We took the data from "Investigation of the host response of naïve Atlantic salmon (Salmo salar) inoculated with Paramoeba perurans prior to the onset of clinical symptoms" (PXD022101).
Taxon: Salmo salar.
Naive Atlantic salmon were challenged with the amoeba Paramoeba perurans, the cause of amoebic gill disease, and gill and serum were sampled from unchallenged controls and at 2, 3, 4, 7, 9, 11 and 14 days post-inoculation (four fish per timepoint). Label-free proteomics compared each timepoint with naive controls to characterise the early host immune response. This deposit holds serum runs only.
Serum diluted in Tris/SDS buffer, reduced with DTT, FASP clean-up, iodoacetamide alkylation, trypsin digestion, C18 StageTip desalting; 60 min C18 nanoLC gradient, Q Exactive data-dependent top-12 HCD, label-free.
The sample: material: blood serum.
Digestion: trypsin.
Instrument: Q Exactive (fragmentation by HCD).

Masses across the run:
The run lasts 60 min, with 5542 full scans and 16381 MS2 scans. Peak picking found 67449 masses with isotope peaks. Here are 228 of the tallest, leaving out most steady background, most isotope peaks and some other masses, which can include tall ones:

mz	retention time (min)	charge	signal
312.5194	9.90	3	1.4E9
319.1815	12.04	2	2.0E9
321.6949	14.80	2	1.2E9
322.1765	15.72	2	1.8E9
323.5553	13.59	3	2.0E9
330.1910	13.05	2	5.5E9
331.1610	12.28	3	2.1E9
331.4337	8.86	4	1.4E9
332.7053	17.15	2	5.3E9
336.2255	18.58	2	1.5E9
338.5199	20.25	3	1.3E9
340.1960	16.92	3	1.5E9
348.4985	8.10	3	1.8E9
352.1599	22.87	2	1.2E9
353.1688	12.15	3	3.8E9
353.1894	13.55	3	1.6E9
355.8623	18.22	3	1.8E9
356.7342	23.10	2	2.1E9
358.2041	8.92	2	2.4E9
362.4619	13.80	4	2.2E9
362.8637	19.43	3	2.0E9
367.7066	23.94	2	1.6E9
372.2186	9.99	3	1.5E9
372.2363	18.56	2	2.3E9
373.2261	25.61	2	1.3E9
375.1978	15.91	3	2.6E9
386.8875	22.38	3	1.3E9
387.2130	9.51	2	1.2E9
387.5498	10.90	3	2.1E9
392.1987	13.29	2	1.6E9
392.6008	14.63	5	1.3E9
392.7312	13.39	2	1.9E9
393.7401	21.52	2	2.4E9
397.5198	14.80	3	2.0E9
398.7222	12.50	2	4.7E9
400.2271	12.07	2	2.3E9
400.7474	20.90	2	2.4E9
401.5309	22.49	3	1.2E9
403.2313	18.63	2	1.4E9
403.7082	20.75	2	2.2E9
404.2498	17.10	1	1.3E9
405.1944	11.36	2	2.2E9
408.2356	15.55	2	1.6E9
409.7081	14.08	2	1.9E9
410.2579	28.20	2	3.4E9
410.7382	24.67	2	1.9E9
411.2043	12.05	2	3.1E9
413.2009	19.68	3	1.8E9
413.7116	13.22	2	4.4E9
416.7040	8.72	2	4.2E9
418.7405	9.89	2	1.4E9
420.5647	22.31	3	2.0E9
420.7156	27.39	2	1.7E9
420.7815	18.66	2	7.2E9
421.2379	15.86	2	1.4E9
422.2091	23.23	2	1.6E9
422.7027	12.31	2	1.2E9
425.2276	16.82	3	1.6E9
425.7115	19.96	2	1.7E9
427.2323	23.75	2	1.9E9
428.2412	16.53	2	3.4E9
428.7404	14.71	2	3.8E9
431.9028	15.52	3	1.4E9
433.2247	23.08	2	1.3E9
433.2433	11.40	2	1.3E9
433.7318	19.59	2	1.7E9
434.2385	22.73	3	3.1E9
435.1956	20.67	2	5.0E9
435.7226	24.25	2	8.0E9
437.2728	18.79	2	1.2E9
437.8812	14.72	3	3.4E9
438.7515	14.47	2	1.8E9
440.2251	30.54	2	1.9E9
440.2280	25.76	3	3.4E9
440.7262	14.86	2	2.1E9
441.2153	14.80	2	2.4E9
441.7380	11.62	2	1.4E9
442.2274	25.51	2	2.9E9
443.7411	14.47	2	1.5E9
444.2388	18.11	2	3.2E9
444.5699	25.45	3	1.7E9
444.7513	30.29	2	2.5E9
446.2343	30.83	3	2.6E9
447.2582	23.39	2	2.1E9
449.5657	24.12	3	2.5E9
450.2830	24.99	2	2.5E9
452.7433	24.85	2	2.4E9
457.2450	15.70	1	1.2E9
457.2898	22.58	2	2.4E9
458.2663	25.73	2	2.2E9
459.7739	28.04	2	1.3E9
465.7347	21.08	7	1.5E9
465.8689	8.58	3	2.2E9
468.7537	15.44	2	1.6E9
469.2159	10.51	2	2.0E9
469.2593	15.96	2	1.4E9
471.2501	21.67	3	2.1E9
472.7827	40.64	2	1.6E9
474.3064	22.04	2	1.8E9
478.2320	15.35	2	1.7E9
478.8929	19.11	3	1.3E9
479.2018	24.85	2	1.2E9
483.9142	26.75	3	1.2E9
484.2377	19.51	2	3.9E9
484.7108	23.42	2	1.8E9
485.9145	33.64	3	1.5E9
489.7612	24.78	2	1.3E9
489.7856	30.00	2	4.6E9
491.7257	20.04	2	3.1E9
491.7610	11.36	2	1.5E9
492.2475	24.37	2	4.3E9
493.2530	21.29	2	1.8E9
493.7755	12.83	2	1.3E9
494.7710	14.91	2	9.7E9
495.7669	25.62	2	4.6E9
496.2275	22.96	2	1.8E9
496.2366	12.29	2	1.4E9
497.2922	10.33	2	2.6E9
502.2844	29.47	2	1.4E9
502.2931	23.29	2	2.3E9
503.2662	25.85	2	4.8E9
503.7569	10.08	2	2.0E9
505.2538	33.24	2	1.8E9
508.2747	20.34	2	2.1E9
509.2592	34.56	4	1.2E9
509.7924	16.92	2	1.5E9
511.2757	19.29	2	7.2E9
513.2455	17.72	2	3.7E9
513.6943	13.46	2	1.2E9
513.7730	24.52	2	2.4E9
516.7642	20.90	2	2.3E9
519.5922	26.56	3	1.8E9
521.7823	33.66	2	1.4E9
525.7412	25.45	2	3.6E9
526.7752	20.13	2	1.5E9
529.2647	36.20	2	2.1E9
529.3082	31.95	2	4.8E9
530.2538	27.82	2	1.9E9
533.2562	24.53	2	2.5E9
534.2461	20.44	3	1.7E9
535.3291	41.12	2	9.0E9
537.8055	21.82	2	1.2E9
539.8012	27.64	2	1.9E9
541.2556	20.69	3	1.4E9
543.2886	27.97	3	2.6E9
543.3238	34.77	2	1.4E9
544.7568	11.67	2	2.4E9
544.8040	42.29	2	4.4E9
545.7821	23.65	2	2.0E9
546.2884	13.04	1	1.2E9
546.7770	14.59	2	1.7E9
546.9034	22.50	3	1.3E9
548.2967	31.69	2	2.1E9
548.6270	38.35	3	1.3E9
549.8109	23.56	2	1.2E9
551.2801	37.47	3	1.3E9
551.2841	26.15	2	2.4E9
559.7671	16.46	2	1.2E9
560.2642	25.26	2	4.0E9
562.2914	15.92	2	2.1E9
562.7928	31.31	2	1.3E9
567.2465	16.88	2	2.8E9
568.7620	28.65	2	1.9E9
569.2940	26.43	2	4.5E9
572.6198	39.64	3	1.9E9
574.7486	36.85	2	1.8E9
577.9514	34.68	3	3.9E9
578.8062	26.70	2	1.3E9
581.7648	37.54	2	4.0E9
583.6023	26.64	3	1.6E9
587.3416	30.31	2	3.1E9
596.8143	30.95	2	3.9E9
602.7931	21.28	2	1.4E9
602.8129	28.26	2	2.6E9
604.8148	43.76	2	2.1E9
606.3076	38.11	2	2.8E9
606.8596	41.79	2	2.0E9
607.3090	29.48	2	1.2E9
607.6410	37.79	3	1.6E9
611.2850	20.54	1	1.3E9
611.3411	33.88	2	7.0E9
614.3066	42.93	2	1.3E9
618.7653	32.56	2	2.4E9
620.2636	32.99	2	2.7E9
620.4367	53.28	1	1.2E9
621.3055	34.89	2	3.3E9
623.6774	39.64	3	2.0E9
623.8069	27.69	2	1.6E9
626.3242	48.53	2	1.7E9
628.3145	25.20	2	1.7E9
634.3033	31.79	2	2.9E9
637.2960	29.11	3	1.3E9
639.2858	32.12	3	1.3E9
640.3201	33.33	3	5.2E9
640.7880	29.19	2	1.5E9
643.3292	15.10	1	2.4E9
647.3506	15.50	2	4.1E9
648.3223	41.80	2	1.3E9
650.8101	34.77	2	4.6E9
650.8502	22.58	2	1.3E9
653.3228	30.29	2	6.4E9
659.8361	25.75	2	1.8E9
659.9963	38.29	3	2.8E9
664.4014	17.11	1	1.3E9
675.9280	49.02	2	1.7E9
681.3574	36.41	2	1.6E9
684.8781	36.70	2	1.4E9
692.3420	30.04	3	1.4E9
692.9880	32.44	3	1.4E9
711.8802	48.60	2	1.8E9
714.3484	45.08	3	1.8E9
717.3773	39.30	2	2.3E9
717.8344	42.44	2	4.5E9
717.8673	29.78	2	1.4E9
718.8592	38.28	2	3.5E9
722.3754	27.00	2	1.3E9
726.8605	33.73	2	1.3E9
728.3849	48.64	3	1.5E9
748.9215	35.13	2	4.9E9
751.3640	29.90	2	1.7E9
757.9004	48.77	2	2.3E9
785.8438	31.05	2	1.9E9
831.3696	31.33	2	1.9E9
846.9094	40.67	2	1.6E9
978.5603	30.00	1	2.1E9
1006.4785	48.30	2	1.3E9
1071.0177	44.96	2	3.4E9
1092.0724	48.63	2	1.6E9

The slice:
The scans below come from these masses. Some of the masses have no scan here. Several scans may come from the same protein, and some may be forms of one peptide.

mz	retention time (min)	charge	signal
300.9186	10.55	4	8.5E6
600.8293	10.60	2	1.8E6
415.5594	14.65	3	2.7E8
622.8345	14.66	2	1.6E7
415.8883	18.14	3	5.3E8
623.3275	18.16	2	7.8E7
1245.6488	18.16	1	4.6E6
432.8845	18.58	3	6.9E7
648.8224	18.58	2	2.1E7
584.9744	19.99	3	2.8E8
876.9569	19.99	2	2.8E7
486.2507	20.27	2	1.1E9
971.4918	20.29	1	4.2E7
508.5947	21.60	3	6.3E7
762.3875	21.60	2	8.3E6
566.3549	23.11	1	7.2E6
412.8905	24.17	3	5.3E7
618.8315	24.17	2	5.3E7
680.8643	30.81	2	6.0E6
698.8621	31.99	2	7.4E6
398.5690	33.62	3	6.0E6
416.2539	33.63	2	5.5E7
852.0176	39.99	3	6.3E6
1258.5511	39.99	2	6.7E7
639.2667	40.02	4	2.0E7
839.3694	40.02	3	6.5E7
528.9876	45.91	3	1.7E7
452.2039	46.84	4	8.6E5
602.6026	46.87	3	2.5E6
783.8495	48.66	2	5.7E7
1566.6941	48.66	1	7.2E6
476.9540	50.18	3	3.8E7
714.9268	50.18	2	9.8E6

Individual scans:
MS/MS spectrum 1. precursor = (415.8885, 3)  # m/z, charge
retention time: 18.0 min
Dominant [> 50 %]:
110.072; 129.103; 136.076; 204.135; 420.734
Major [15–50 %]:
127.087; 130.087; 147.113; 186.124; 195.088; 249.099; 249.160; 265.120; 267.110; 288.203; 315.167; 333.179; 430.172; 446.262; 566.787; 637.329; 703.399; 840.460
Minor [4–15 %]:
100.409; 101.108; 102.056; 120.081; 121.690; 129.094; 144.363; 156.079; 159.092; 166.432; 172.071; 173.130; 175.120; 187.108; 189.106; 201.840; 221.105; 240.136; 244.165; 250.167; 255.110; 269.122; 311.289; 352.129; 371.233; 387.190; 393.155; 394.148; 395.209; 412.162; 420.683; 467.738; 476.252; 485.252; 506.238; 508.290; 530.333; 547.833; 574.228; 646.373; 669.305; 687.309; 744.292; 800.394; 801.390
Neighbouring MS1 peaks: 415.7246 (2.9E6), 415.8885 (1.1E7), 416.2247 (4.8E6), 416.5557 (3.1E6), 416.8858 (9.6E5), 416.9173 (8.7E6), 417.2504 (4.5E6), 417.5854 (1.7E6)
Fragment assignments: immonium K = 101.11; immonium E = 102.06; immonium H = 110.07; y1-H2O = 129.10; y1-NH3 = 130.09; immonium Y = 136.08; y1 = 147.11; y2-H2O = 186.12; y2-NH3 = 187.11; int. HG = 195.09; y2 = 204.14; int. EH-H2O = 249.10; a2 = 249.16; int. EH = 267.11; y3-H2O = 315.17; y3 = 333.18; int. YEH-H2O = 412.16; y8 2+ = 420.73; int. YEH = 430.17; y4 = 446.26; y9-H2O 2+ = 476.25; y9 2+ = 485.25; y10 2+ = 566.79; y6 = 646.37; b6-H2O = 669.31; b6 = 687.31; y7 = 703.40; b7 = 800.39; b7 isotope = 801.39; y8 = 840.46
Candidate peptides: {"IYEHGSIIEGK": 0.99}
Protein: Alpha-2-macroglobulin (LOC106580921, A0A1S3NRT6)

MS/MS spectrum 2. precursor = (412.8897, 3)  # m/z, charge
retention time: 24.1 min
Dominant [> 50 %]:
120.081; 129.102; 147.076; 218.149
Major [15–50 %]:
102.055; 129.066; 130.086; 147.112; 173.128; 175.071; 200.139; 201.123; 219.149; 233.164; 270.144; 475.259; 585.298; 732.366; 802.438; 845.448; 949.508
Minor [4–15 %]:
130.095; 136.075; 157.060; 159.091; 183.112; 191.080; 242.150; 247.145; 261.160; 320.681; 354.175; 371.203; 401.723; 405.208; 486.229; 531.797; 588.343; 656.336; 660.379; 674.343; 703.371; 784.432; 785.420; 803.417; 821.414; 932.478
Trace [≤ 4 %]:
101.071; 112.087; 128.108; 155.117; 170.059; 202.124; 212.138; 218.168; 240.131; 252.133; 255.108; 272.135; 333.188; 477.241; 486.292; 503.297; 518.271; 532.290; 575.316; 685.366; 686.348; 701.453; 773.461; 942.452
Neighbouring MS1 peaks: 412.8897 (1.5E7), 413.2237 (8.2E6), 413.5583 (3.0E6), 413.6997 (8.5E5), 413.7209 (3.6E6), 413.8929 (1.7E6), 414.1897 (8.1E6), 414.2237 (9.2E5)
Fragment assignments: immonium R-NH3 = 112.09; immonium F = 120.08; y1-H2O = 129.10; y1-NH3 = 130.09; a2 = 147.08; y1 = 147.11; b2-H2O = 157.06; b2 = 175.07; y2-H2O = 200.14; y2-NH3 = 201.12; y2 = 218.15; int. FV-CO = 219.15; int. LF-CO = 233.16; int. FV = 247.15; int. LF = 261.16; b3-H2O = 270.14; int. DR = 272.14; int. VDR = 371.20; y7 2+ = 401.72; y8 2+ = 475.26; int. DRVD = 486.23; int. FVDR = 518.27; y9 2+ = 531.80; y10 2+ = 575.32; y5 = 588.34; y6-H2O = 685.37; y6-NH3 = 686.35; y6 = 703.37; y7-H2O = 784.43; y7-NH3 = 785.42; y7 = 802.44; y8-NH3 = 932.48; y8 = 949.51
Candidate peptides: {"SSLFVDRVDAK": 0.99}
Protein: Alpha-2-macroglobulin (LOC106580921, A0A1S3NRT6)

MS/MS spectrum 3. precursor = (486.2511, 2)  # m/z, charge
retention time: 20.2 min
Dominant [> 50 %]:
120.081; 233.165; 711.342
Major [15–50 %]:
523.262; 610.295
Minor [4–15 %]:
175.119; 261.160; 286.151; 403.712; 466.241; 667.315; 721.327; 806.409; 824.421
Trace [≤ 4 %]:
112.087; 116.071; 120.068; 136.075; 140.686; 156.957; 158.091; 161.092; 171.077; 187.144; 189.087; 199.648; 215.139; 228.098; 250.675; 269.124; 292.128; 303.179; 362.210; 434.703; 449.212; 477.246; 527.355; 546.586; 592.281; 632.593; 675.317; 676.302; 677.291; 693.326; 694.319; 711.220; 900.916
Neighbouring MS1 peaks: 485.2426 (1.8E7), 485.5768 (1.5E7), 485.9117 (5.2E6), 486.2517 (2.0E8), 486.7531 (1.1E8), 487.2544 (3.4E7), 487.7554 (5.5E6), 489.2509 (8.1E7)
Fragment assignments: immonium R-NH3 = 112.09; immonium F = 120.08; immonium Y = 136.08; y1-NH3 = 158.09; int. TS-CO = 161.09; int. TS-H2O = 171.08; y1 = 175.12; int. LT-CO = 187.14; int. TS = 189.09; int. LT = 215.14; a2 = 233.17; b2 = 261.16; y2-NH3 = 286.15; int. YQ = 292.13; y2 = 303.18; b3 = 362.21; y7-H2O 2+ = 403.71; y3-NH3 = 449.21; y3 = 466.24; precursor-H2O 2+ = 477.25; y4 = 523.26; y5-H2O = 592.28; y5 = 610.30; y6-H2O = 693.33; y6-NH3 = 694.32; y6 = 711.34; y7-H2O = 806.41; y7 = 824.42
Candidate peptides: {"FLTSGYQR": 0.99}
Protein: Alpha-2-macroglobulin (LOC106580921, A0A1S3NRT6)

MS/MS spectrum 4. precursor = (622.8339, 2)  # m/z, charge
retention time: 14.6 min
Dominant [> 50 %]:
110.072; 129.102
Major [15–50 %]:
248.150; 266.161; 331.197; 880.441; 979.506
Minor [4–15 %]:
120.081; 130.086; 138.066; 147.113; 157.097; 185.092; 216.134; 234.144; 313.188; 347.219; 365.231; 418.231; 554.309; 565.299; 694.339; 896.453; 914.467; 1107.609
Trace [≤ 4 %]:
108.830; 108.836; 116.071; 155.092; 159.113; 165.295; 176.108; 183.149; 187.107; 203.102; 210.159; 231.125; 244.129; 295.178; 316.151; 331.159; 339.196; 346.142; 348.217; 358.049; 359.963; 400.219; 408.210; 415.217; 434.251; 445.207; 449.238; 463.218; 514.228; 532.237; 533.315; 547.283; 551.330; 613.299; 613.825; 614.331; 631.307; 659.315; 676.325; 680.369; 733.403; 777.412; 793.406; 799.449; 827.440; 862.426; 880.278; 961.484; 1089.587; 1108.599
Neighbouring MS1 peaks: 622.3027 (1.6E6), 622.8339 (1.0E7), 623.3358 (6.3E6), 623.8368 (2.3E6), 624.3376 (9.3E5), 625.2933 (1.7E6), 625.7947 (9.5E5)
Fragment assignments: immonium H = 110.07; immonium F = 120.08; y1-H2O = 129.10; y1-NH3 = 130.09; y1 = 147.11; int. SP-CO = 157.10; int. VS-CO = 159.11; int. SP = 185.09; int. VS = 187.11; y2-H2O = 216.13; y2 = 234.14; b2-H2O = 248.15; b2 = 266.16; y3-H2O = 313.19; int. SVE = 316.15; y3 = 331.20; b3-H2O = 347.22; b3 = 365.23; y4-H2O = 400.22; int. VSVE = 415.22; y4 = 418.23; b4-H2O = 434.25; int. SVEF = 463.22; b5-H2O = 533.32; y5-H2O = 547.28; b5 = 551.33; y10 2+ = 554.31; y5 = 565.30; precursor-H2O 2+ = 613.83; precursor-NH3 2+ = 614.33; y6-H2O = 676.33; b6 = 680.37; y6 = 694.34; y7 = 793.41; a7 = 799.45; b7 = 827.44; y8-H2O = 862.43; y8 = 880.44; b8-H2O = 896.45; b8 = 914.47; y9-H2O = 961.48; y9 = 979.51; y10-H2O = 1089.59; y10 = 1107.61
Candidate peptides: {"HKVSVEFSPSK": 0.99}
Protein: Alpha-2-macroglobulin (LOC106580921, A0A1S3NRT6)

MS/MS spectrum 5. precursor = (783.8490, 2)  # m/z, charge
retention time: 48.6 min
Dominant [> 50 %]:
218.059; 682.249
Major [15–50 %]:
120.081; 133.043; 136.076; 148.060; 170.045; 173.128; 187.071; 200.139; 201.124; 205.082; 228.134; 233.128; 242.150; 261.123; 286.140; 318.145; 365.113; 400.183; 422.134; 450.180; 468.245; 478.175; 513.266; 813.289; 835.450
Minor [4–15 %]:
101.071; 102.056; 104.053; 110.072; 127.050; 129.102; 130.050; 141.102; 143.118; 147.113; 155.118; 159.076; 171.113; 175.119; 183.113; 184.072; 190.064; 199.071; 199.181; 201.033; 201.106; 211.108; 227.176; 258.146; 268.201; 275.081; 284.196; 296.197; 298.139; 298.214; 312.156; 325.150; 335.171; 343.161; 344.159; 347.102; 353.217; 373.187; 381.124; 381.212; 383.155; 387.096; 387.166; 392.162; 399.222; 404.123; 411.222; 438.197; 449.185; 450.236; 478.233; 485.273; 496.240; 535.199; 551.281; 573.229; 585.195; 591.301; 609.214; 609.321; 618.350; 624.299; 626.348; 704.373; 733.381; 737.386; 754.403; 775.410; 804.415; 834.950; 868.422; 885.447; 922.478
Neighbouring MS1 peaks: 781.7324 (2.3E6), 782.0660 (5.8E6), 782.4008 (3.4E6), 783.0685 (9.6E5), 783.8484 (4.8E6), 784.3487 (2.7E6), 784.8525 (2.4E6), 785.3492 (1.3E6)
Fragment assignments: immonium Q = 101.07; immonium E = 102.06; immonium M = 104.05; y1-H2O = 130.05; immonium C(cam) = 133.04; immonium Y = 136.08; y1 = 148.06; y2-H2O = 187.07; a2 = 200.14; y2 = 205.08; b2-NH3 = 211.11; b2 = 228.13; int. GC(+57.02)G = 275.08; int. GLL = 284.20; int. LDG = 286.14; int. PYG = 318.15; b3-H2O = 325.15; b3 = 343.16; y3-H2O = 347.10; y3 = 365.11; int. LQM = 373.19; int. YGC(+57.02) = 381.12; b4-NH3 = 383.16; int. MPY = 392.16; int. LDGL = 399.22; b4 = 400.18; y4-H2O = 404.12; y4 = 422.13; int. MPYG = 449.19; int. PYGC(+57.02) = 478.18; a5 = 485.27; b5-NH3 = 496.24; b5 = 513.27; int. PYGC(+57.02)G = 535.20; y5 = 585.20; b6-NH3 = 609.32; b6 = 626.35; y6 = 682.25; b7-NH3 = 737.39; b7 = 754.40; y7 = 813.29; b8-NH3 = 868.42; b8 = 885.45
Candidate peptides: {"NLDGLLQMPYGC(+57.02)GE": 0.99}
Protein: Alpha-2-macroglobulin (LOC106580921, A0A1S3NRT6)

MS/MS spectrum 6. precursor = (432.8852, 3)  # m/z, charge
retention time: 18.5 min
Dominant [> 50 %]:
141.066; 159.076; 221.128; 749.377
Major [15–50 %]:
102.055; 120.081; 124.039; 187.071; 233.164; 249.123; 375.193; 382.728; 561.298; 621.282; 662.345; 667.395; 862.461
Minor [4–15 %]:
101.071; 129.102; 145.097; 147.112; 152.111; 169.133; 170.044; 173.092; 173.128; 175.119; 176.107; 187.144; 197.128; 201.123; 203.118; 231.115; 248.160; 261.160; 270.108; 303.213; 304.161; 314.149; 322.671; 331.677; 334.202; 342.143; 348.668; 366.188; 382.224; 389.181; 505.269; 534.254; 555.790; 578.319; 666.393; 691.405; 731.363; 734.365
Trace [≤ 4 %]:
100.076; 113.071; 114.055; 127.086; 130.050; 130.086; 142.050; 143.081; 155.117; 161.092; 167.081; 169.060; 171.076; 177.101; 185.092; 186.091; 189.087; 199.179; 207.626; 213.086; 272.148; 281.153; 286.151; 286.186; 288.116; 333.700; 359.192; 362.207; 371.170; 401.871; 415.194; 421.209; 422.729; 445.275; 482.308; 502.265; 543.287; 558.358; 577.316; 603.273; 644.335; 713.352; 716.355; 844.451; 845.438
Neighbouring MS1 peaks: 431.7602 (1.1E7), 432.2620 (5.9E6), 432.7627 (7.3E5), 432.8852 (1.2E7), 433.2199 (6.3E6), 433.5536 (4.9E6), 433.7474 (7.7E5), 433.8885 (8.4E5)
Fragment assignments: immonium E = 102.06; immonium F = 120.08; y1-H2O = 129.10; y1-NH3 = 130.09; y1 = 147.11; y2 2+ = 152.11; a2 = 159.08; int. ST-CO = 161.09; b2-H2O = 169.06; int. ST-H2O = 171.08; int. LS-CO = 173.13; b2 = 187.07; int. ST = 189.09; int. LS = 201.12; y3-H2O 2+ = 207.63; int. TF-CO = 221.13; int. FL-CO = 233.16; int. TF = 249.12; int. FL = 261.16; b3-H2O = 270.11; y4-H2O 2+ = 272.15; y4 2+ = 281.15; int. ER = 286.15; y2-NH3 = 286.19; b3 = 288.12; y2 = 303.21; y5-H2O 2+ = 322.67; y5 2+ = 331.68; int. TFL = 362.21; y6-H2O 2+ = 366.19; y6 2+ = 375.19; int. EER = 415.19; y7-H2O 2+ = 422.73; y8 2+ = 505.27; y4-H2O = 543.29; y9 2+ = 555.79; y4 = 561.30; y5-H2O = 644.34; y5 = 662.35; y6-H2O = 731.36; y6 = 749.38; y7-H2O = 844.45; y7-NH3 = 845.44; y7 = 862.46
Candidate peptides: {"GETFLSTEERK": 0.99}
Protein: Alpha-2-macroglobulin (LOC106580921, A0A1S3NRT6)

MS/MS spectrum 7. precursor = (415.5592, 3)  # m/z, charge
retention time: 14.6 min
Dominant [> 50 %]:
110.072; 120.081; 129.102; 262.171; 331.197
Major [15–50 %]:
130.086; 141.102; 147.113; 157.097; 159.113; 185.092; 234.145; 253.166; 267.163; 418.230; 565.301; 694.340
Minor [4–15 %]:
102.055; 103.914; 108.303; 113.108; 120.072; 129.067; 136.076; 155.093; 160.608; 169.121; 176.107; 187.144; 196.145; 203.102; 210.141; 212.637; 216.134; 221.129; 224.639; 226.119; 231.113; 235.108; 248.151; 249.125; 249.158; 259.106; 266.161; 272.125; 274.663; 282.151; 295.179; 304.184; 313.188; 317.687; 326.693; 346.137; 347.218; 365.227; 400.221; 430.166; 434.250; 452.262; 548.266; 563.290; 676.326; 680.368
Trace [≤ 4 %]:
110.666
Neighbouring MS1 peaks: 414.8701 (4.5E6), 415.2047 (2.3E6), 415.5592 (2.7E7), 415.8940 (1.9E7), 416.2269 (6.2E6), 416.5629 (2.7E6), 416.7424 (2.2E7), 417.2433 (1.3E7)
The same neutral mass as scan 4, in a different charge state and at about the same time. Shared peaks include scan 4's b3, b6, y1, y2, y3, y4, y5 and y6.
Fragment assignments: immonium E = 102.06; immonium H = 110.07; immonium F = 120.08; y1-H2O = 129.10; y1-NH3 = 130.09; y1 = 147.11; y3-H2O 2+ = 157.10; int. SP = 185.09; y2-H2O = 216.13; y2 = 234.15; int. FS = 235.11; b2-H2O = 248.15; b2 = 266.16; b5-H2O 2+ = 267.16; int. SPS = 272.13; y3-H2O = 313.19; y3 = 331.20; b3-H2O = 347.22; b3 = 365.23; y4-H2O = 400.22; y4 = 418.23; b4-H2O = 434.25; b4 = 452.26; y5-NH3 = 548.27; y5 = 565.30; y6-H2O = 676.33; b6 = 680.37; y6 = 694.34
Candidate peptides: {"HKVSVEFSPSK": 0.99}
Protein: Alpha-2-macroglobulin (LOC106580921, A0A1S3NRT6)

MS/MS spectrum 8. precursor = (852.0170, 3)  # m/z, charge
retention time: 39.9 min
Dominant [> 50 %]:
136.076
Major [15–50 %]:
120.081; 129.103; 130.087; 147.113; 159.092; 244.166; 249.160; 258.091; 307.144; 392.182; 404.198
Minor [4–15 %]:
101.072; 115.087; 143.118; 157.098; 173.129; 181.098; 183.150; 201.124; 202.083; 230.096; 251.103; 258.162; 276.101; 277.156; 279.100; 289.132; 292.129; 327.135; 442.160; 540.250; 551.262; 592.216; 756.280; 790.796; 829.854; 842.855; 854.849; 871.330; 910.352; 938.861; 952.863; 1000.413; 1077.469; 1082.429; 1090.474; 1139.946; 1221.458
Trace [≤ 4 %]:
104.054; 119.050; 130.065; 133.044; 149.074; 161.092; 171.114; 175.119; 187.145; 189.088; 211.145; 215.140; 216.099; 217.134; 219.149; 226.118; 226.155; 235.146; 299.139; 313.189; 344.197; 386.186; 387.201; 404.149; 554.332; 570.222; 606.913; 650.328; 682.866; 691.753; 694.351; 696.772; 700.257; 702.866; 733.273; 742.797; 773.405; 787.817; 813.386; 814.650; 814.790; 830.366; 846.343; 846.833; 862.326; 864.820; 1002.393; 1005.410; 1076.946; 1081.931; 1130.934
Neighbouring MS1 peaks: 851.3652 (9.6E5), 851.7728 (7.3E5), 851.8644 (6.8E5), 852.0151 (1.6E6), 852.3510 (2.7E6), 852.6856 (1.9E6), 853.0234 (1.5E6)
Fragment assignments: immonium Q = 101.07; immonium F = 120.08; y1-H2O = 129.10; y1-NH3 = 130.09; immonium C(cam) = 133.04; immonium Y = 136.08; y1 = 147.11; int. QP = 226.12; int. PC(+57.02)-CO = 230.10; a2 = 249.16; int. YD-CO = 251.10; int. PC(+57.02) = 258.09; b2 = 277.16; int. YD = 279.10; y2-H2O = 289.13; int. YQ = 292.13; int. YY-CO = 299.14; y2 = 307.14; int. YY = 327.14; int. VFP = 344.20; y3-H2O = 386.19; b3 = 392.18; y3 = 404.20; int. YDY = 442.16; y4 = 551.26; int. DYYQ = 570.22; y5 = 650.33; precursor-NH3 3+ = 846.34; y14 2+ = 854.85; y15-NH3 2+ = 910.35; y16 2+ = 1000.41; y17 2+ = 1081.93; y17 2+ isotope = 1082.43; y18-NH3 2+ = 1130.93
Candidate peptides: {"IYDYYQPSDQAETEYVFPC(+57.02)K + a calcium ion in place of two protons (+37.947 Da) (site open)": 0.90}
Protein: Alpha-2-macroglobulin (LOC106580921, A0A1S3NRT6)

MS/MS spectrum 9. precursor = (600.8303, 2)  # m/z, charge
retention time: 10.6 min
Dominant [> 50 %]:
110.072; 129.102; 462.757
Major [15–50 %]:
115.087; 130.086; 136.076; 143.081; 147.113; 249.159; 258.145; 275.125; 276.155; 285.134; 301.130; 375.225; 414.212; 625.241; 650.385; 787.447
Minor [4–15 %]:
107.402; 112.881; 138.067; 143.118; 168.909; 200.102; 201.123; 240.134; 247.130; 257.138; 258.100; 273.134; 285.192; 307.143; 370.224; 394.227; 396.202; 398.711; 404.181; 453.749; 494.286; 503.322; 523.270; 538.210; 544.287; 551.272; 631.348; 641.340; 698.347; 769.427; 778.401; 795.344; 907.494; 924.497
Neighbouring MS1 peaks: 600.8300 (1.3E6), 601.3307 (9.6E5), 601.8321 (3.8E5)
Fragment assignments: immonium H = 110.07; y1-H2O = 129.10; y1-NH3 = 130.09; immonium Y = 136.08; y1 = 147.11; int. HH-CO = 247.13; a2 = 249.16; int. HF-CO = 257.14; y2-H2O = 258.15; int. YH-CO = 273.13; int. HH = 275.13; y2 = 276.16; int. HF = 285.13; int. YH = 301.13; y3 = 375.23; y6 2+ = 394.23; b3-H2O = 396.20; b3 = 414.21; y7-H2O 2+ = 453.75; y7 2+ = 462.76; y4 = 503.32; y8 2+ = 544.29; b4 = 551.27; y5 = 650.39; b5 = 698.35; y6-H2O = 769.43; y6 = 787.45; b7-H2O = 907.49; y7 = 924.50
Candidate peptides: {"IYHHFKVEK": 0.99}
Protein: Alpha-2-macroglobulin (LOC106580921, A0A1S3NRT6)

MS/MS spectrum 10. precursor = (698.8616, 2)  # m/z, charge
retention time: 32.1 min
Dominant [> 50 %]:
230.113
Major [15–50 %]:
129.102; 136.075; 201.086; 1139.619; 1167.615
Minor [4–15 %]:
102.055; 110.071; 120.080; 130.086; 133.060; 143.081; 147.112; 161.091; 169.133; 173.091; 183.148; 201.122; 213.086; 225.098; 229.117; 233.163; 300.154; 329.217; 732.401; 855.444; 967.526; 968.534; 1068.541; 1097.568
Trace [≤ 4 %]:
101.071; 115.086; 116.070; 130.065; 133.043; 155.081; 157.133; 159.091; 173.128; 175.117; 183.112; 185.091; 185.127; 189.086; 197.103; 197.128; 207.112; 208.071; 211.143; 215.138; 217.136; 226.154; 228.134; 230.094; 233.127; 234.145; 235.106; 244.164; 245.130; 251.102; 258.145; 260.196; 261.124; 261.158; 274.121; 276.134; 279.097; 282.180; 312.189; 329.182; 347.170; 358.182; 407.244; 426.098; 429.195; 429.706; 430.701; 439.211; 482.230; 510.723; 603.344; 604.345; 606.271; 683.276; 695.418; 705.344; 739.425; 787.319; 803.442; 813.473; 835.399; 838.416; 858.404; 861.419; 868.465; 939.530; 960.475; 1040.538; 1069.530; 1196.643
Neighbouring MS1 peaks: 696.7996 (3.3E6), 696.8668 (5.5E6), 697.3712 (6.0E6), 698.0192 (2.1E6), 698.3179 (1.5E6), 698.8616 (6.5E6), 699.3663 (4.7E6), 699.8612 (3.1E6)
Fragment assignments: immonium E = 102.06; immonium C(cam) = 133.04; y1 = 133.06; int. VP-CO = 169.13; a2 = 173.09; int. PL-CO = 183.15; int. VP = 197.13; b2 = 201.09; int. EV-CO = 201.12; int. PL = 211.14; y2-NH3 = 213.09; int. EV = 229.12; y2 = 230.11; int. LC(+57.02) = 274.12; b3 = 300.15; y3 = 329.18; b4 = 429.20; b7 2+ = 429.71; y6 = 695.42; y7-NH3 = 838.42; y7 = 855.44; b7 = 858.40; y8 = 968.53; b9 = 1068.54; y9 = 1097.57; a10 = 1139.62; b10 = 1167.62; y10 = 1196.64
Candidate peptides: {"AEVELC(+57.02)RPLVPN": 0.90}
Protein: Alpha-2-macroglobulin (LOC106580921, A0A1S3NRT6)

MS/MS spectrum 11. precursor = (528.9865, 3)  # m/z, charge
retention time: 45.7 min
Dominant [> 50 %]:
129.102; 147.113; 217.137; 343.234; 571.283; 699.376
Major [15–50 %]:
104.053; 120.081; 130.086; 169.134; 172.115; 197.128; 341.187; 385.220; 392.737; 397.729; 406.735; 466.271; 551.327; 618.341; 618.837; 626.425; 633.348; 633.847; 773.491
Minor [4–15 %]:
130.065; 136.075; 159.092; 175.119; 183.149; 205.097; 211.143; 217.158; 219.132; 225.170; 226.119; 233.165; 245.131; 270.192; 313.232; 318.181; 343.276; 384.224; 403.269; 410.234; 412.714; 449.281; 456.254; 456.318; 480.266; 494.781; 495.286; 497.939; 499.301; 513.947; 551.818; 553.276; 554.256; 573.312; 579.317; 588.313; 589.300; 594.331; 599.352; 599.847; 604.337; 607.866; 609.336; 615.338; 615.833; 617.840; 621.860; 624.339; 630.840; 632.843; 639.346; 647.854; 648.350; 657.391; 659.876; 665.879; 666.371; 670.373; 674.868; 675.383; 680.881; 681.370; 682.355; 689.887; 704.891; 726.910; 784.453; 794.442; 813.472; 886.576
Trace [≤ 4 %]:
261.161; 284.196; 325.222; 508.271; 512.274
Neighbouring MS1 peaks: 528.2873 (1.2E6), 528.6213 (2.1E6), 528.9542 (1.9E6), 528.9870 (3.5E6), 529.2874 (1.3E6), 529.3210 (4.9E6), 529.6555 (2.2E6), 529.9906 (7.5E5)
Fragment assignments: immonium F = 120.08; y1-H2O = 129.10; y1-NH3 = 130.09; y1 = 147.11; int. PV-CO = 169.13; int. LP-CO = 183.15; int. PV = 197.13; int. FG = 205.10; int. LP = 211.14; int. IF-CO = 233.17; int. IF = 261.16; b2 = 270.19; int. GLL = 284.20; int. IFG = 318.18; y3-H2O = 325.22; b6-H2O 2+ = 341.19; y3 = 343.23; b3 = 385.22; b7-H2O 2+ = 397.73; b7 2+ = 406.74; b4 = 456.25; y4 = 456.32; b8 2+ = 480.27; b5-H2O = 553.28; b5-NH3 = 554.26; b5 = 571.28; b11 2+ = 621.86; y6 = 626.43; b6-H2O = 681.37; b6-NH3 = 682.36; b6 = 699.38; y7 = 773.49; b7-H2O = 794.44; y8 = 886.58
Candidate peptides: {"RLDADKIFGLLPVK": 0.99}
Protein: Alpha-2-macroglobulin (LOC106580921, A0A1S3NRT6)

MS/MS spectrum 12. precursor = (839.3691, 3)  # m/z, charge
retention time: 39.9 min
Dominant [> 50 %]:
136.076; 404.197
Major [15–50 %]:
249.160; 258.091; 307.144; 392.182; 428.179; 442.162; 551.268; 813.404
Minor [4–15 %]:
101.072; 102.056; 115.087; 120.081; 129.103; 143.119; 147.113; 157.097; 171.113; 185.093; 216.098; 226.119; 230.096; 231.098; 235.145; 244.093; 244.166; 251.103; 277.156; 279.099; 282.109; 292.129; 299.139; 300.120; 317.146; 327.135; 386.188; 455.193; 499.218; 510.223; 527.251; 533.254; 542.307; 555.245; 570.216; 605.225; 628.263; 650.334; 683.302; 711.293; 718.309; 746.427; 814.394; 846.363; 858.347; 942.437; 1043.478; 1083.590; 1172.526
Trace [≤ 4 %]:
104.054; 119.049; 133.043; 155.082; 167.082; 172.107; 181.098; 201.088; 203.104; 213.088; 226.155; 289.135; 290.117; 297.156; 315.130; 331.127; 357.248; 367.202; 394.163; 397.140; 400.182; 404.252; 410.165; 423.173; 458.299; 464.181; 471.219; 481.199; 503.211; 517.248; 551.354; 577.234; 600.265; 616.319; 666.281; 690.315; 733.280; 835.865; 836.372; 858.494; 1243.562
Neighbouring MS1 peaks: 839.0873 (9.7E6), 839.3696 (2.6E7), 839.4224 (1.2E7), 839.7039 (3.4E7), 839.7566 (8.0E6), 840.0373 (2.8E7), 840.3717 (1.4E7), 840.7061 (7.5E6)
Compared with scan 8, the neutral mass is about 37.94 Da lighter. Recurring here: scan 8's b2, b3, y1, y2, y3, y4 and y5. Shifted by that mass, divided by the ion's charge: scan 8's y14 2+ to 835.87.
Fragment assignments: immonium Q = 101.07; immonium E = 102.06; immonium F = 120.08; y1-H2O = 129.10; immonium C(cam) = 133.04; immonium Y = 136.08; y1 = 147.11; int. PS-CO = 157.10; int. PS-H2O = 167.08; int. PS = 185.09; int. AE = 201.09; int. ET-CO = 203.10; int. ET-H2O = 213.09; int. DQ-CO = 216.10; int. QP = 226.12; int. PC(+57.02)-CO = 230.10; int. ET = 231.10; int. DQ = 244.09; a2 = 249.16; int. YD-CO = 251.10; int. PC(+57.02) = 258.09; b2 = 277.16; int. YD = 279.10; int. PSD-H2O = 282.11; y2-H2O = 289.14; y2-NH3 = 290.12; int. YQ = 292.13; int. YY-CO = 299.14; int. PSD = 300.12; y2 = 307.14; int. DQA = 315.13; int. YY = 327.14; int. SDQ = 331.13; y3-H2O = 386.19; b3 = 392.18; int. TEY = 394.16; y3 = 404.20; int. QPSD = 428.18; int. YDY = 442.16; int. YYQ = 455.19; int. PSDQA = 499.22; a4 = 527.25; y4-H2O = 533.25; y4 = 551.27; b4 = 555.25; int. DYYQ = 570.22; int. YDYY = 605.23; y5 = 650.33; a5 = 690.32; b5 = 718.31; y6 = 813.40; y14 2+ = 835.87; y14 2+ isotope = 836.37; b6 = 846.36; y7 = 942.44; y8 = 1043.48; y9 = 1172.53; y10 = 1243.56
Candidate peptides: {"IYDYYQPSDQAETEYVFPC(+57.02)K": 0.99}
Protein: Alpha-2-macroglobulin (LOC106580921, A0A1S3NRT6)
Likely co-fragmented peptide: AVSQMVEQMNQVSPQATEVTLPK [z=3] - b2 = 171.11; y2 = 244.17; y3 = 357.25; y4 = 458.30; b5 = 517.25; y8 = 858.49

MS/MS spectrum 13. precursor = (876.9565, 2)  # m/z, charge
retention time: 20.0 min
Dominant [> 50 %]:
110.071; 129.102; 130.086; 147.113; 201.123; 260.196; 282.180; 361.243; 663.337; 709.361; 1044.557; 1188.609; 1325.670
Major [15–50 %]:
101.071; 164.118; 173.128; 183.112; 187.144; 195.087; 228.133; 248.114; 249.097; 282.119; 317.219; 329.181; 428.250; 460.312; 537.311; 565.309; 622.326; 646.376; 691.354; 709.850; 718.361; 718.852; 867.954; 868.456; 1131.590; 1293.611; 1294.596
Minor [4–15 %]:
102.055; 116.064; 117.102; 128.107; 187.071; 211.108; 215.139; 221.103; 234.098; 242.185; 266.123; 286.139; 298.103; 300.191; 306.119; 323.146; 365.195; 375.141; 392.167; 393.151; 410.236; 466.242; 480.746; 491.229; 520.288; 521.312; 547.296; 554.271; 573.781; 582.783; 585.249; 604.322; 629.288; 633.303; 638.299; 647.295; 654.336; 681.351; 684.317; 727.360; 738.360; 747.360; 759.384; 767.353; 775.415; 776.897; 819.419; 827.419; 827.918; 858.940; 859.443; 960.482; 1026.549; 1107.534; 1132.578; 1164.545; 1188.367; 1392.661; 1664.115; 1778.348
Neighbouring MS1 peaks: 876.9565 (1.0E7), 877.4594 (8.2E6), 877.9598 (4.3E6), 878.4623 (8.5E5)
Fragment assignments: immonium Q = 101.07; immonium E = 102.06; immonium H = 110.07; y1-H2O = 129.10; y1-NH3 = 130.09; y1 = 147.11; a2 = 173.13; b2-H2O = 183.11; int. EG = 187.07; int. TL-CO = 187.14; int. HG = 195.09; b2 = 201.12; int. TL = 215.14; int. VQ = 228.13; y2-H2O = 242.19; y2 = 260.20; int. QH = 266.12; int. HGS = 282.12; b3-H2O = 282.18; int. GEV = 286.14; b3 = 300.19; int. QHG = 323.15; int. TVQ = 329.18; y3 = 361.24; int. VQH = 365.20; b4-H2O = 410.24; b4 = 428.25; y4 = 460.31; int. TVQH = 466.24; b10-H2O 2+ = 480.75; a5 = 537.31; b5-H2O = 547.30; b11 2+ = 554.27; b5 = 565.31; b12-H2O 2+ = 573.78; b12 2+ = 582.78; int. PATEGE = 585.25; b6-H2O = 604.32; b6 = 622.33; b13-H2O 2+ = 638.30; y6 = 646.38; b13 2+ = 647.30; y13-H2O 2+ = 654.34; y13 2+ = 663.34; b7-H2O = 691.35; b7 = 709.36; y14-H2O 2+ = 718.36; y14-NH3 2+ = 718.85; y14 2+ = 727.36; b15-H2O 2+ = 738.36; b15 2+ = 747.36; y7 = 775.42; y15 2+ = 776.90; y16 2+ = 827.42; y16 2+ isotope = 827.92; b9-H2O = 859.44; precursor-H2O 2+ = 867.95; precursor-NH3 2+ = 868.46; b10-H2O = 960.48; y10-H2O = 1026.55; y10 = 1044.56; b11 = 1107.53; y11 = 1131.59; b12 = 1164.55; y12 = 1188.61; b13 = 1293.61; y13 = 1325.67; b14 = 1392.66
Candidate peptides: {"VTVQHGSPATEGEVTLK": 0.99}
Protein: Alpha-2-macroglobulin (LOC106580921, A0A1S3NRT6)

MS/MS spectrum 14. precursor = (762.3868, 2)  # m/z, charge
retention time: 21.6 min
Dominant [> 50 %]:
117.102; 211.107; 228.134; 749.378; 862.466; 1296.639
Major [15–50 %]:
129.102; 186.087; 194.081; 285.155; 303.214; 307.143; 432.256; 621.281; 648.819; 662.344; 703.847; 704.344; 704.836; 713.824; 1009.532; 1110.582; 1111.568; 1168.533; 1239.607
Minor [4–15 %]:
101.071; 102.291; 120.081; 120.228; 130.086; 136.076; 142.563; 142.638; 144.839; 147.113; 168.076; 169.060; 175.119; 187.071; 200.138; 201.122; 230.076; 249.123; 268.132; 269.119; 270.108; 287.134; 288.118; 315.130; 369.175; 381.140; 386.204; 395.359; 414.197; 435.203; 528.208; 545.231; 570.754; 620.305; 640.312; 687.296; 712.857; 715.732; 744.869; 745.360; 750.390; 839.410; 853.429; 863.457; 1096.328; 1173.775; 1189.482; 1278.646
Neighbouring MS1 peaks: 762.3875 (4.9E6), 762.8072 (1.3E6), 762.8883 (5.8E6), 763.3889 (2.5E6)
Against scan 6, this peptide measures about 227.13 Da heavier. Recurring here: that scan's y1, y2, y5, y6 and y7. Moved by the same mass: that scan's b2 to 414.20 (b4 here).
Fragment assignments: immonium Q = 101.07; immonium F = 120.08; y1-H2O = 129.10; y1-NH3 = 130.09; y1 = 147.11; int. GE-H2O = 169.06; int. QG = 186.09; int. GE = 187.07; a2 = 200.14; int. LS = 201.12; b2-NH3 = 211.11; b2 = 228.13; int. TF = 249.12; b3-NH3 = 268.13; int. GET-H2O = 270.11; b3 = 285.16; int. GET = 288.12; y2 = 303.21; int. QGE = 315.13; a4 = 386.20; b4 = 414.20; y3 = 432.26; y11-NH3 2+ = 640.31; y11 2+ = 648.82; y5 = 662.34; y12-H2O 2+ = 703.85; y12-NH3 2+ = 704.34; y12 2+ = 712.86; y6 = 749.38; y7 = 862.47; y8 = 1009.53; y9 = 1110.58; y10 = 1239.61; y11 = 1296.64
Candidate peptides: {"VQGETFLSTEERK": 0.99}
Protein: Alpha-2-macroglobulin (LOC106580921, A0A1S3NRT6)

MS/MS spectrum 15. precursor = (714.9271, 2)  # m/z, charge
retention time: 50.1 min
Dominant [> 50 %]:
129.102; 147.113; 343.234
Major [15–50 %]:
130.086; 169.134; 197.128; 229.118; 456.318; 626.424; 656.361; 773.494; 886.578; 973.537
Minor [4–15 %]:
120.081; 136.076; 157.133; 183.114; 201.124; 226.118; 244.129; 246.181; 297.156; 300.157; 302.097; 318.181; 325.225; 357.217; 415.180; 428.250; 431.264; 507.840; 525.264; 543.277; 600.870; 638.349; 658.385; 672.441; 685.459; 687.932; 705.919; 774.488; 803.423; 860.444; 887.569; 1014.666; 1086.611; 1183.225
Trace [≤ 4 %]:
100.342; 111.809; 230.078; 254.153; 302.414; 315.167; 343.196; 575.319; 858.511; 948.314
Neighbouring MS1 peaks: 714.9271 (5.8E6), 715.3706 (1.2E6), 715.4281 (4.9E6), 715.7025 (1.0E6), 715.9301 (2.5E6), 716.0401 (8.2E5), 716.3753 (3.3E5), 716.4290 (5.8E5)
Against scan 11, the neutral mass is about 156.10 Da lighter. Shared peaks include scan 11's y1, y3, y4, y6, y7 and y8. Shifted by that mass: scan 11's b3 to 229.12 (b2 here), b4 to 300.16 (b3 here), b5 to 415.18 (b4 here), b6 to 543.28 (b5 here).
Fragment assignments: immonium F = 120.08; y1-H2O = 129.10; y1-NH3 = 130.09; y1 = 147.11; int. PV-CO = 169.13; int. PV = 197.13; a2 = 201.12; b2 = 229.12; int. DK = 244.13; y2 = 246.18; b3 = 300.16; int. DAD = 302.10; int. ADK = 315.17; int. IFG = 318.18; y3-H2O = 325.23; y3 = 343.23; b4 = 415.18; int. ADKI = 428.25; int. IFGL = 431.26; y4 = 456.32; y9 2+ = 507.84; b5-H2O = 525.26; b5 = 543.28; y11 2+ = 600.87; y6 = 626.42; b6-H2O = 638.35; b6 = 656.36; y12 2+ = 658.39; precursor-H2O 2+ = 705.92; y7 = 773.49; b7 = 803.42; b8 = 860.44; y8 = 886.58; b9 = 973.54; y9 = 1014.67; b10 = 1086.61
Candidate peptides: {"LDADKIFGLLPVK": 0.99}
Protein: Alpha-2-macroglobulin (LOC106580921, A0A1S3NRT6)

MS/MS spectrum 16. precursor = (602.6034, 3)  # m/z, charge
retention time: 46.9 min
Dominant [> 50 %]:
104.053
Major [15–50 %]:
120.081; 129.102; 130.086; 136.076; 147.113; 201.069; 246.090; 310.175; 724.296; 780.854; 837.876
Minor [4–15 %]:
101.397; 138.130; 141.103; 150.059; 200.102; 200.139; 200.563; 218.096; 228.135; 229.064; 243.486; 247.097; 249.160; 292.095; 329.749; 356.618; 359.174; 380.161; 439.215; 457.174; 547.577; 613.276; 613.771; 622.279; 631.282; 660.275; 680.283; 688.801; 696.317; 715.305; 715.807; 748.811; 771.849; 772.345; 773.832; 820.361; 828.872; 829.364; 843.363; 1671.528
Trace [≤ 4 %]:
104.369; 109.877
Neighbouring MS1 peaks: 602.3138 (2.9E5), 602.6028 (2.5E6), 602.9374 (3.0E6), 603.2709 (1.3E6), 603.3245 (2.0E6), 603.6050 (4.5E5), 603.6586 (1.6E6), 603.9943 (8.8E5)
Fragment assignments: immonium M = 104.05; y1-H2O = 129.10; y1-NH3 = 130.09; immonium Y = 136.08; y1 = 147.11; int. NL-CO = 200.14; a2 = 218.10; int. NL = 228.14; b2-NH3 = 229.06; b2 = 246.09; y2 = 310.18; b3 = 359.17; y3 = 439.22; y10-H2O 2+ = 622.28; y10 2+ = 631.28; y11-NH3 2+ = 680.28; y11 2+ = 688.80; y5 = 696.32; y12-H2O 2+ = 715.31; y12-NH3 2+ = 715.81; y13-H2O 2+ = 771.85; y13-NH3 2+ = 772.35; y13 2+ = 780.85; y14-H2O 2+ = 828.87; y14-NH3 2+ = 829.36; y14 2+ = 837.88
Candidate peptides: {"MNLADEISVVQEEYK with a calcium ion in place of two protons (+37.947 Da) (unlocalised)": 0.90}
Protein: Alpha-2-macroglobulin (LOC106580921, A0A1S3NRT6)

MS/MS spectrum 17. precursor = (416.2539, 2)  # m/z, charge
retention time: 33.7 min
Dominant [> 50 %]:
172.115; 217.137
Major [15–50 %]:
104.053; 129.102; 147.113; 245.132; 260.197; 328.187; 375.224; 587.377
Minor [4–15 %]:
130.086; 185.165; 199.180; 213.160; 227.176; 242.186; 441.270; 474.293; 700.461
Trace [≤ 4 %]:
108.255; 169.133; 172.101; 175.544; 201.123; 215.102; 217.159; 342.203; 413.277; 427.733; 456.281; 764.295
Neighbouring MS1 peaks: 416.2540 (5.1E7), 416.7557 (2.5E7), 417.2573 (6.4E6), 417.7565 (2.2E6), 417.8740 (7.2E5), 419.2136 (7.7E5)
Fragment assignments: immonium M = 104.05; y1-H2O = 129.10; y1-NH3 = 130.09; y1 = 147.11; int. IV-CO = 185.17; int. II-CO = 199.18; int. IV = 213.16; int. VD = 215.10; a2 = 217.14; int. II = 227.18; y2-H2O = 242.19; b2 = 245.13; y2 = 260.20; int. IVD = 328.19; y3 = 375.22; int. IIVD = 441.27; y4-H2O = 456.28; y4 = 474.29; y5 = 587.38; y6 = 700.46
Candidate peptides: {"MIIVDLK": 0.50, "MILVDLK": 0.50}
The I/L forms fit the peaks equally well.
Protein: Alpha-2-macroglobulin (LOC106580921, A0A1S3NRT6)

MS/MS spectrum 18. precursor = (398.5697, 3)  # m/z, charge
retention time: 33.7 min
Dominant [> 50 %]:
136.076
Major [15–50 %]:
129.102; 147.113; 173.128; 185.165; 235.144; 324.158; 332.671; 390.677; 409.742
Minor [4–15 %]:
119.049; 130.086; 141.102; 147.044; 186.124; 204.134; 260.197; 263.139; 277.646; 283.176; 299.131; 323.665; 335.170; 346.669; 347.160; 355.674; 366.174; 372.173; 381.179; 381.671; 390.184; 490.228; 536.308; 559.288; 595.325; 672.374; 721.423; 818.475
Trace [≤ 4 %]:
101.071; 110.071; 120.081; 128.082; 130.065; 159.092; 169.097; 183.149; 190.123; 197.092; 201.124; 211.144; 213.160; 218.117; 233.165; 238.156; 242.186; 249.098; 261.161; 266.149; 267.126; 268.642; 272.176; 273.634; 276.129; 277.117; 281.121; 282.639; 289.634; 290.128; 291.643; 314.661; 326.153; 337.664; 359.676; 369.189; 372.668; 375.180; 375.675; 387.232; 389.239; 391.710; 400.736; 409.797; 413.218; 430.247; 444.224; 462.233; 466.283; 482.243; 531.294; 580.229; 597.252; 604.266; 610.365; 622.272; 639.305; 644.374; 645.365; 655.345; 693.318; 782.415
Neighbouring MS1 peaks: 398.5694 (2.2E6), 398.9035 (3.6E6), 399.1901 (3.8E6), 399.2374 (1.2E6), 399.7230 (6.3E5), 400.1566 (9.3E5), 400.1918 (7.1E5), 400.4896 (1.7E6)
Fragment assignments: immonium F = 120.08; y1-H2O = 129.10; y1-NH3 = 130.09; immonium Y = 136.08; y1 = 147.11; a2 = 235.14; y2-H2O = 242.19; y2 = 260.20; b2 = 263.14; y3 = 389.24; y6-H2O 2+ = 400.74; y6 2+ = 409.74; int. PK(+57.02)F = 430.25; int. K(+57.02)FE-H2O = 444.22; int. K(+57.02)FE = 462.23; y7 2+ = 466.28; y4 = 536.31; int. PK(+57.02)FE = 559.29; int. PK(+57.02)FEI = 672.37; y5 = 721.42; y6 = 818.48
Candidate peptides: {"YVLPK(+57.02)FEIK": 0.90}
Protein: Alpha-2-macroglobulin (LOC106580921, A0A1S3NRT6)

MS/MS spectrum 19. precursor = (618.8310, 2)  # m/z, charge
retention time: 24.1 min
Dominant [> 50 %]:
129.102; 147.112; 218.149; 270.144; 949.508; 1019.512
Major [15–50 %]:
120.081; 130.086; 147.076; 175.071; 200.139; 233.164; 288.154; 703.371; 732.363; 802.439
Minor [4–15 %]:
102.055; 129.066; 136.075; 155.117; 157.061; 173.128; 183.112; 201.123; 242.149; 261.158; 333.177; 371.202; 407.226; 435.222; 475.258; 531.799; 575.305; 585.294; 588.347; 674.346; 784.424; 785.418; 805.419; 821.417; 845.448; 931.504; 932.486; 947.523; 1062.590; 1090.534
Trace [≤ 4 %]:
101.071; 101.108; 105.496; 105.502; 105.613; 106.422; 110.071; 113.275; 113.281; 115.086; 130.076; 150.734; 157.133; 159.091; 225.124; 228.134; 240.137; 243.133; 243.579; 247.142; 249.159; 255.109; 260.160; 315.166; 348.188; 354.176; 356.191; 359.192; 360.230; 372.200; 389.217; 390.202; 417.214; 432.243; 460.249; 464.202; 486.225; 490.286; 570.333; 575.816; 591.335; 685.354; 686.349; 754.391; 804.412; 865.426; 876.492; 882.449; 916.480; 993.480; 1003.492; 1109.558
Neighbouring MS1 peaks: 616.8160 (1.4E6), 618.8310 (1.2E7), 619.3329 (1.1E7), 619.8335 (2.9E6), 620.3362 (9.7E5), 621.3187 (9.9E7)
The same neutral mass as scan 2, in a different charge state and at about the same time. Shared peaks include scan 2's y1, y2, y5, y6, y7, y8, y8 2+ and y9 2+.
Fragment assignments: immonium K = 101.11; immonium F = 120.08; y1-H2O = 129.10; y1-NH3 = 130.09; a2 = 147.08; y1 = 147.11; b2-H2O = 157.06; b2 = 175.07; y2-H2O = 200.14; y2-NH3 = 201.12; y2 = 218.15; int. LF-CO = 233.16; int. FV = 247.14; a3 = 260.16; int. LF = 261.16; b3-H2O = 270.14; b3 = 288.15; y3-H2O = 315.17; y3 = 333.18; int. LFV = 360.23; int. VDR = 371.20; a4 = 407.23; b4-H2O = 417.21; y4 = 432.24; b4 = 435.22; y8 2+ = 475.26; y9 2+ = 531.80; y5-H2O = 570.33; y5 = 588.35; y6-H2O = 685.35; y6-NH3 = 686.35; y6 = 703.37; y7-H2O = 784.42; y7-NH3 = 785.42; y7 = 802.44; b7 = 805.42; y8-H2O = 931.50; y8-NH3 = 932.49; y8 = 949.51; b9 = 1019.51; y9 = 1062.59
Candidate peptides: {"SSLFVDRVDAK": 0.99}
Protein: Alpha-2-macroglobulin (LOC106580921, A0A1S3NRT6)

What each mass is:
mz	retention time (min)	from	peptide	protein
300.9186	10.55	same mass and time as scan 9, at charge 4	IYHHFKVEK	Alpha-2-macroglobulin (A0A1S3NRT6)
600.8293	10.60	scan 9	IYHHFKVEK	Alpha-2-macroglobulin (A0A1S3NRT6)
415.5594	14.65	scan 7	HKVSVEFSPSK	Alpha-2-macroglobulin (A0A1S3NRT6)
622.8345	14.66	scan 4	HKVSVEFSPSK	Alpha-2-macroglobulin (A0A1S3NRT6)
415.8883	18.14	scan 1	IYEHGSIIEGK	Alpha-2-macroglobulin (A0A1S3NRT6)
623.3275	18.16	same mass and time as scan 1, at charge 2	IYEHGSIIEGK	Alpha-2-macroglobulin (A0A1S3NRT6)
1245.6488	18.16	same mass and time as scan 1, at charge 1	IYEHGSIIEGK	Alpha-2-macroglobulin (A0A1S3NRT6)
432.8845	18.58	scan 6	GETFLSTEERK	Alpha-2-macroglobulin (A0A1S3NRT6)
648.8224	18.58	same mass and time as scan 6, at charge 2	GETFLSTEERK	Alpha-2-macroglobulin (A0A1S3NRT6)
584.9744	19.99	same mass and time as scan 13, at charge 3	VTVQHGSPATEGEVTLK	Alpha-2-macroglobulin (A0A1S3NRT6)
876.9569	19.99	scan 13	VTVQHGSPATEGEVTLK	Alpha-2-macroglobulin (A0A1S3NRT6)
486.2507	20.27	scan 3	FLTSGYQR	Alpha-2-macroglobulin (A0A1S3NRT6)
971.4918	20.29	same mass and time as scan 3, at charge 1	FLTSGYQR	Alpha-2-macroglobulin (A0A1S3NRT6)
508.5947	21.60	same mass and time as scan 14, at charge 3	VQGETFLSTEERK	Alpha-2-macroglobulin (A0A1S3NRT6)
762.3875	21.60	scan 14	VQGETFLSTEERK	Alpha-2-macroglobulin (A0A1S3NRT6)
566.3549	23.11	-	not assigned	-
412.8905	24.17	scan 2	SSLFVDRVDAK	Alpha-2-macroglobulin (A0A1S3NRT6)
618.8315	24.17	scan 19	SSLFVDRVDAK	Alpha-2-macroglobulin (A0A1S3NRT6)
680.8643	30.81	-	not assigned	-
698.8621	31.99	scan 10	AEVELC(+57.02)RPLVPN	Alpha-2-macroglobulin (A0A1S3NRT6)
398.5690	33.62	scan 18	YVLPK(+57.02)FEIK	Alpha-2-macroglobulin (A0A1S3NRT6)
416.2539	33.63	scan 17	MIIVDLK (I or L uncertain)	Alpha-2-macroglobulin (A0A1S3NRT6)
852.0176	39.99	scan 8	IYDYYQPSDQAETEYVFPC(+57.02)K and a calcium ion in place of two protons (+37.947 Da), position not fixed by the fragments	Alpha-2-macroglobulin (A0A1S3NRT6)
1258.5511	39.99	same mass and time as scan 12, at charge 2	IYDYYQPSDQAETEYVFPC(+57.02)K	Alpha-2-macroglobulin (A0A1S3NRT6)
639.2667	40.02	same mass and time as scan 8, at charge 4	IYDYYQPSDQAETEYVFPC(+57.02)K with a calcium ion in place of two protons (+37.947 Da) (unlocalised)	Alpha-2-macroglobulin (A0A1S3NRT6)
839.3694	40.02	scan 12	IYDYYQPSDQAETEYVFPC(+57.02)K	Alpha-2-macroglobulin (A0A1S3NRT6)
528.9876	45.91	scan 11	RLDADKIFGLLPVK	Alpha-2-macroglobulin (A0A1S3NRT6)
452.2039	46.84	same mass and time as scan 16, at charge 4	MNLADEISVVQEEYK with a calcium ion in place of two protons (+37.947 Da); the site is not settled	Alpha-2-macroglobulin (A0A1S3NRT6)
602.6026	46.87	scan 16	MNLADEISVVQEEYK with a calcium ion in place of two protons (+37.947 Da); the site is not settled	Alpha-2-macroglobulin (A0A1S3NRT6)
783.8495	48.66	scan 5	NLDGLLQMPYGC(+57.02)GE	Alpha-2-macroglobulin (A0A1S3NRT6)
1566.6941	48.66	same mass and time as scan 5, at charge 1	NLDGLLQMPYGC(+57.02)GE	Alpha-2-macroglobulin (A0A1S3NRT6)
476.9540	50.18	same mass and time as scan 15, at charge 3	LDADKIFGLLPVK	Alpha-2-macroglobulin (A0A1S3NRT6)
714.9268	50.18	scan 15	LDADKIFGLLPVK	Alpha-2-macroglobulin (A0A1S3NRT6)

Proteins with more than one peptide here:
- Scans 1, 2, 3, 4, 5, 6, 7, 8, 9, 10, 11, 12, 13, 14, 15, 16, 17, 18 and 19: 16 peptides of Alpha-2-macroglobulin (LOC106580921, A0A1S3NRT6). These scans cover residues 105-117, 212-244, 261-272, 367-377, 527-543, 582-592, 628-641, 976-989, 1022-1029, 1370-1376, 1393-1403 and 1442-1461 of its 1461 residues.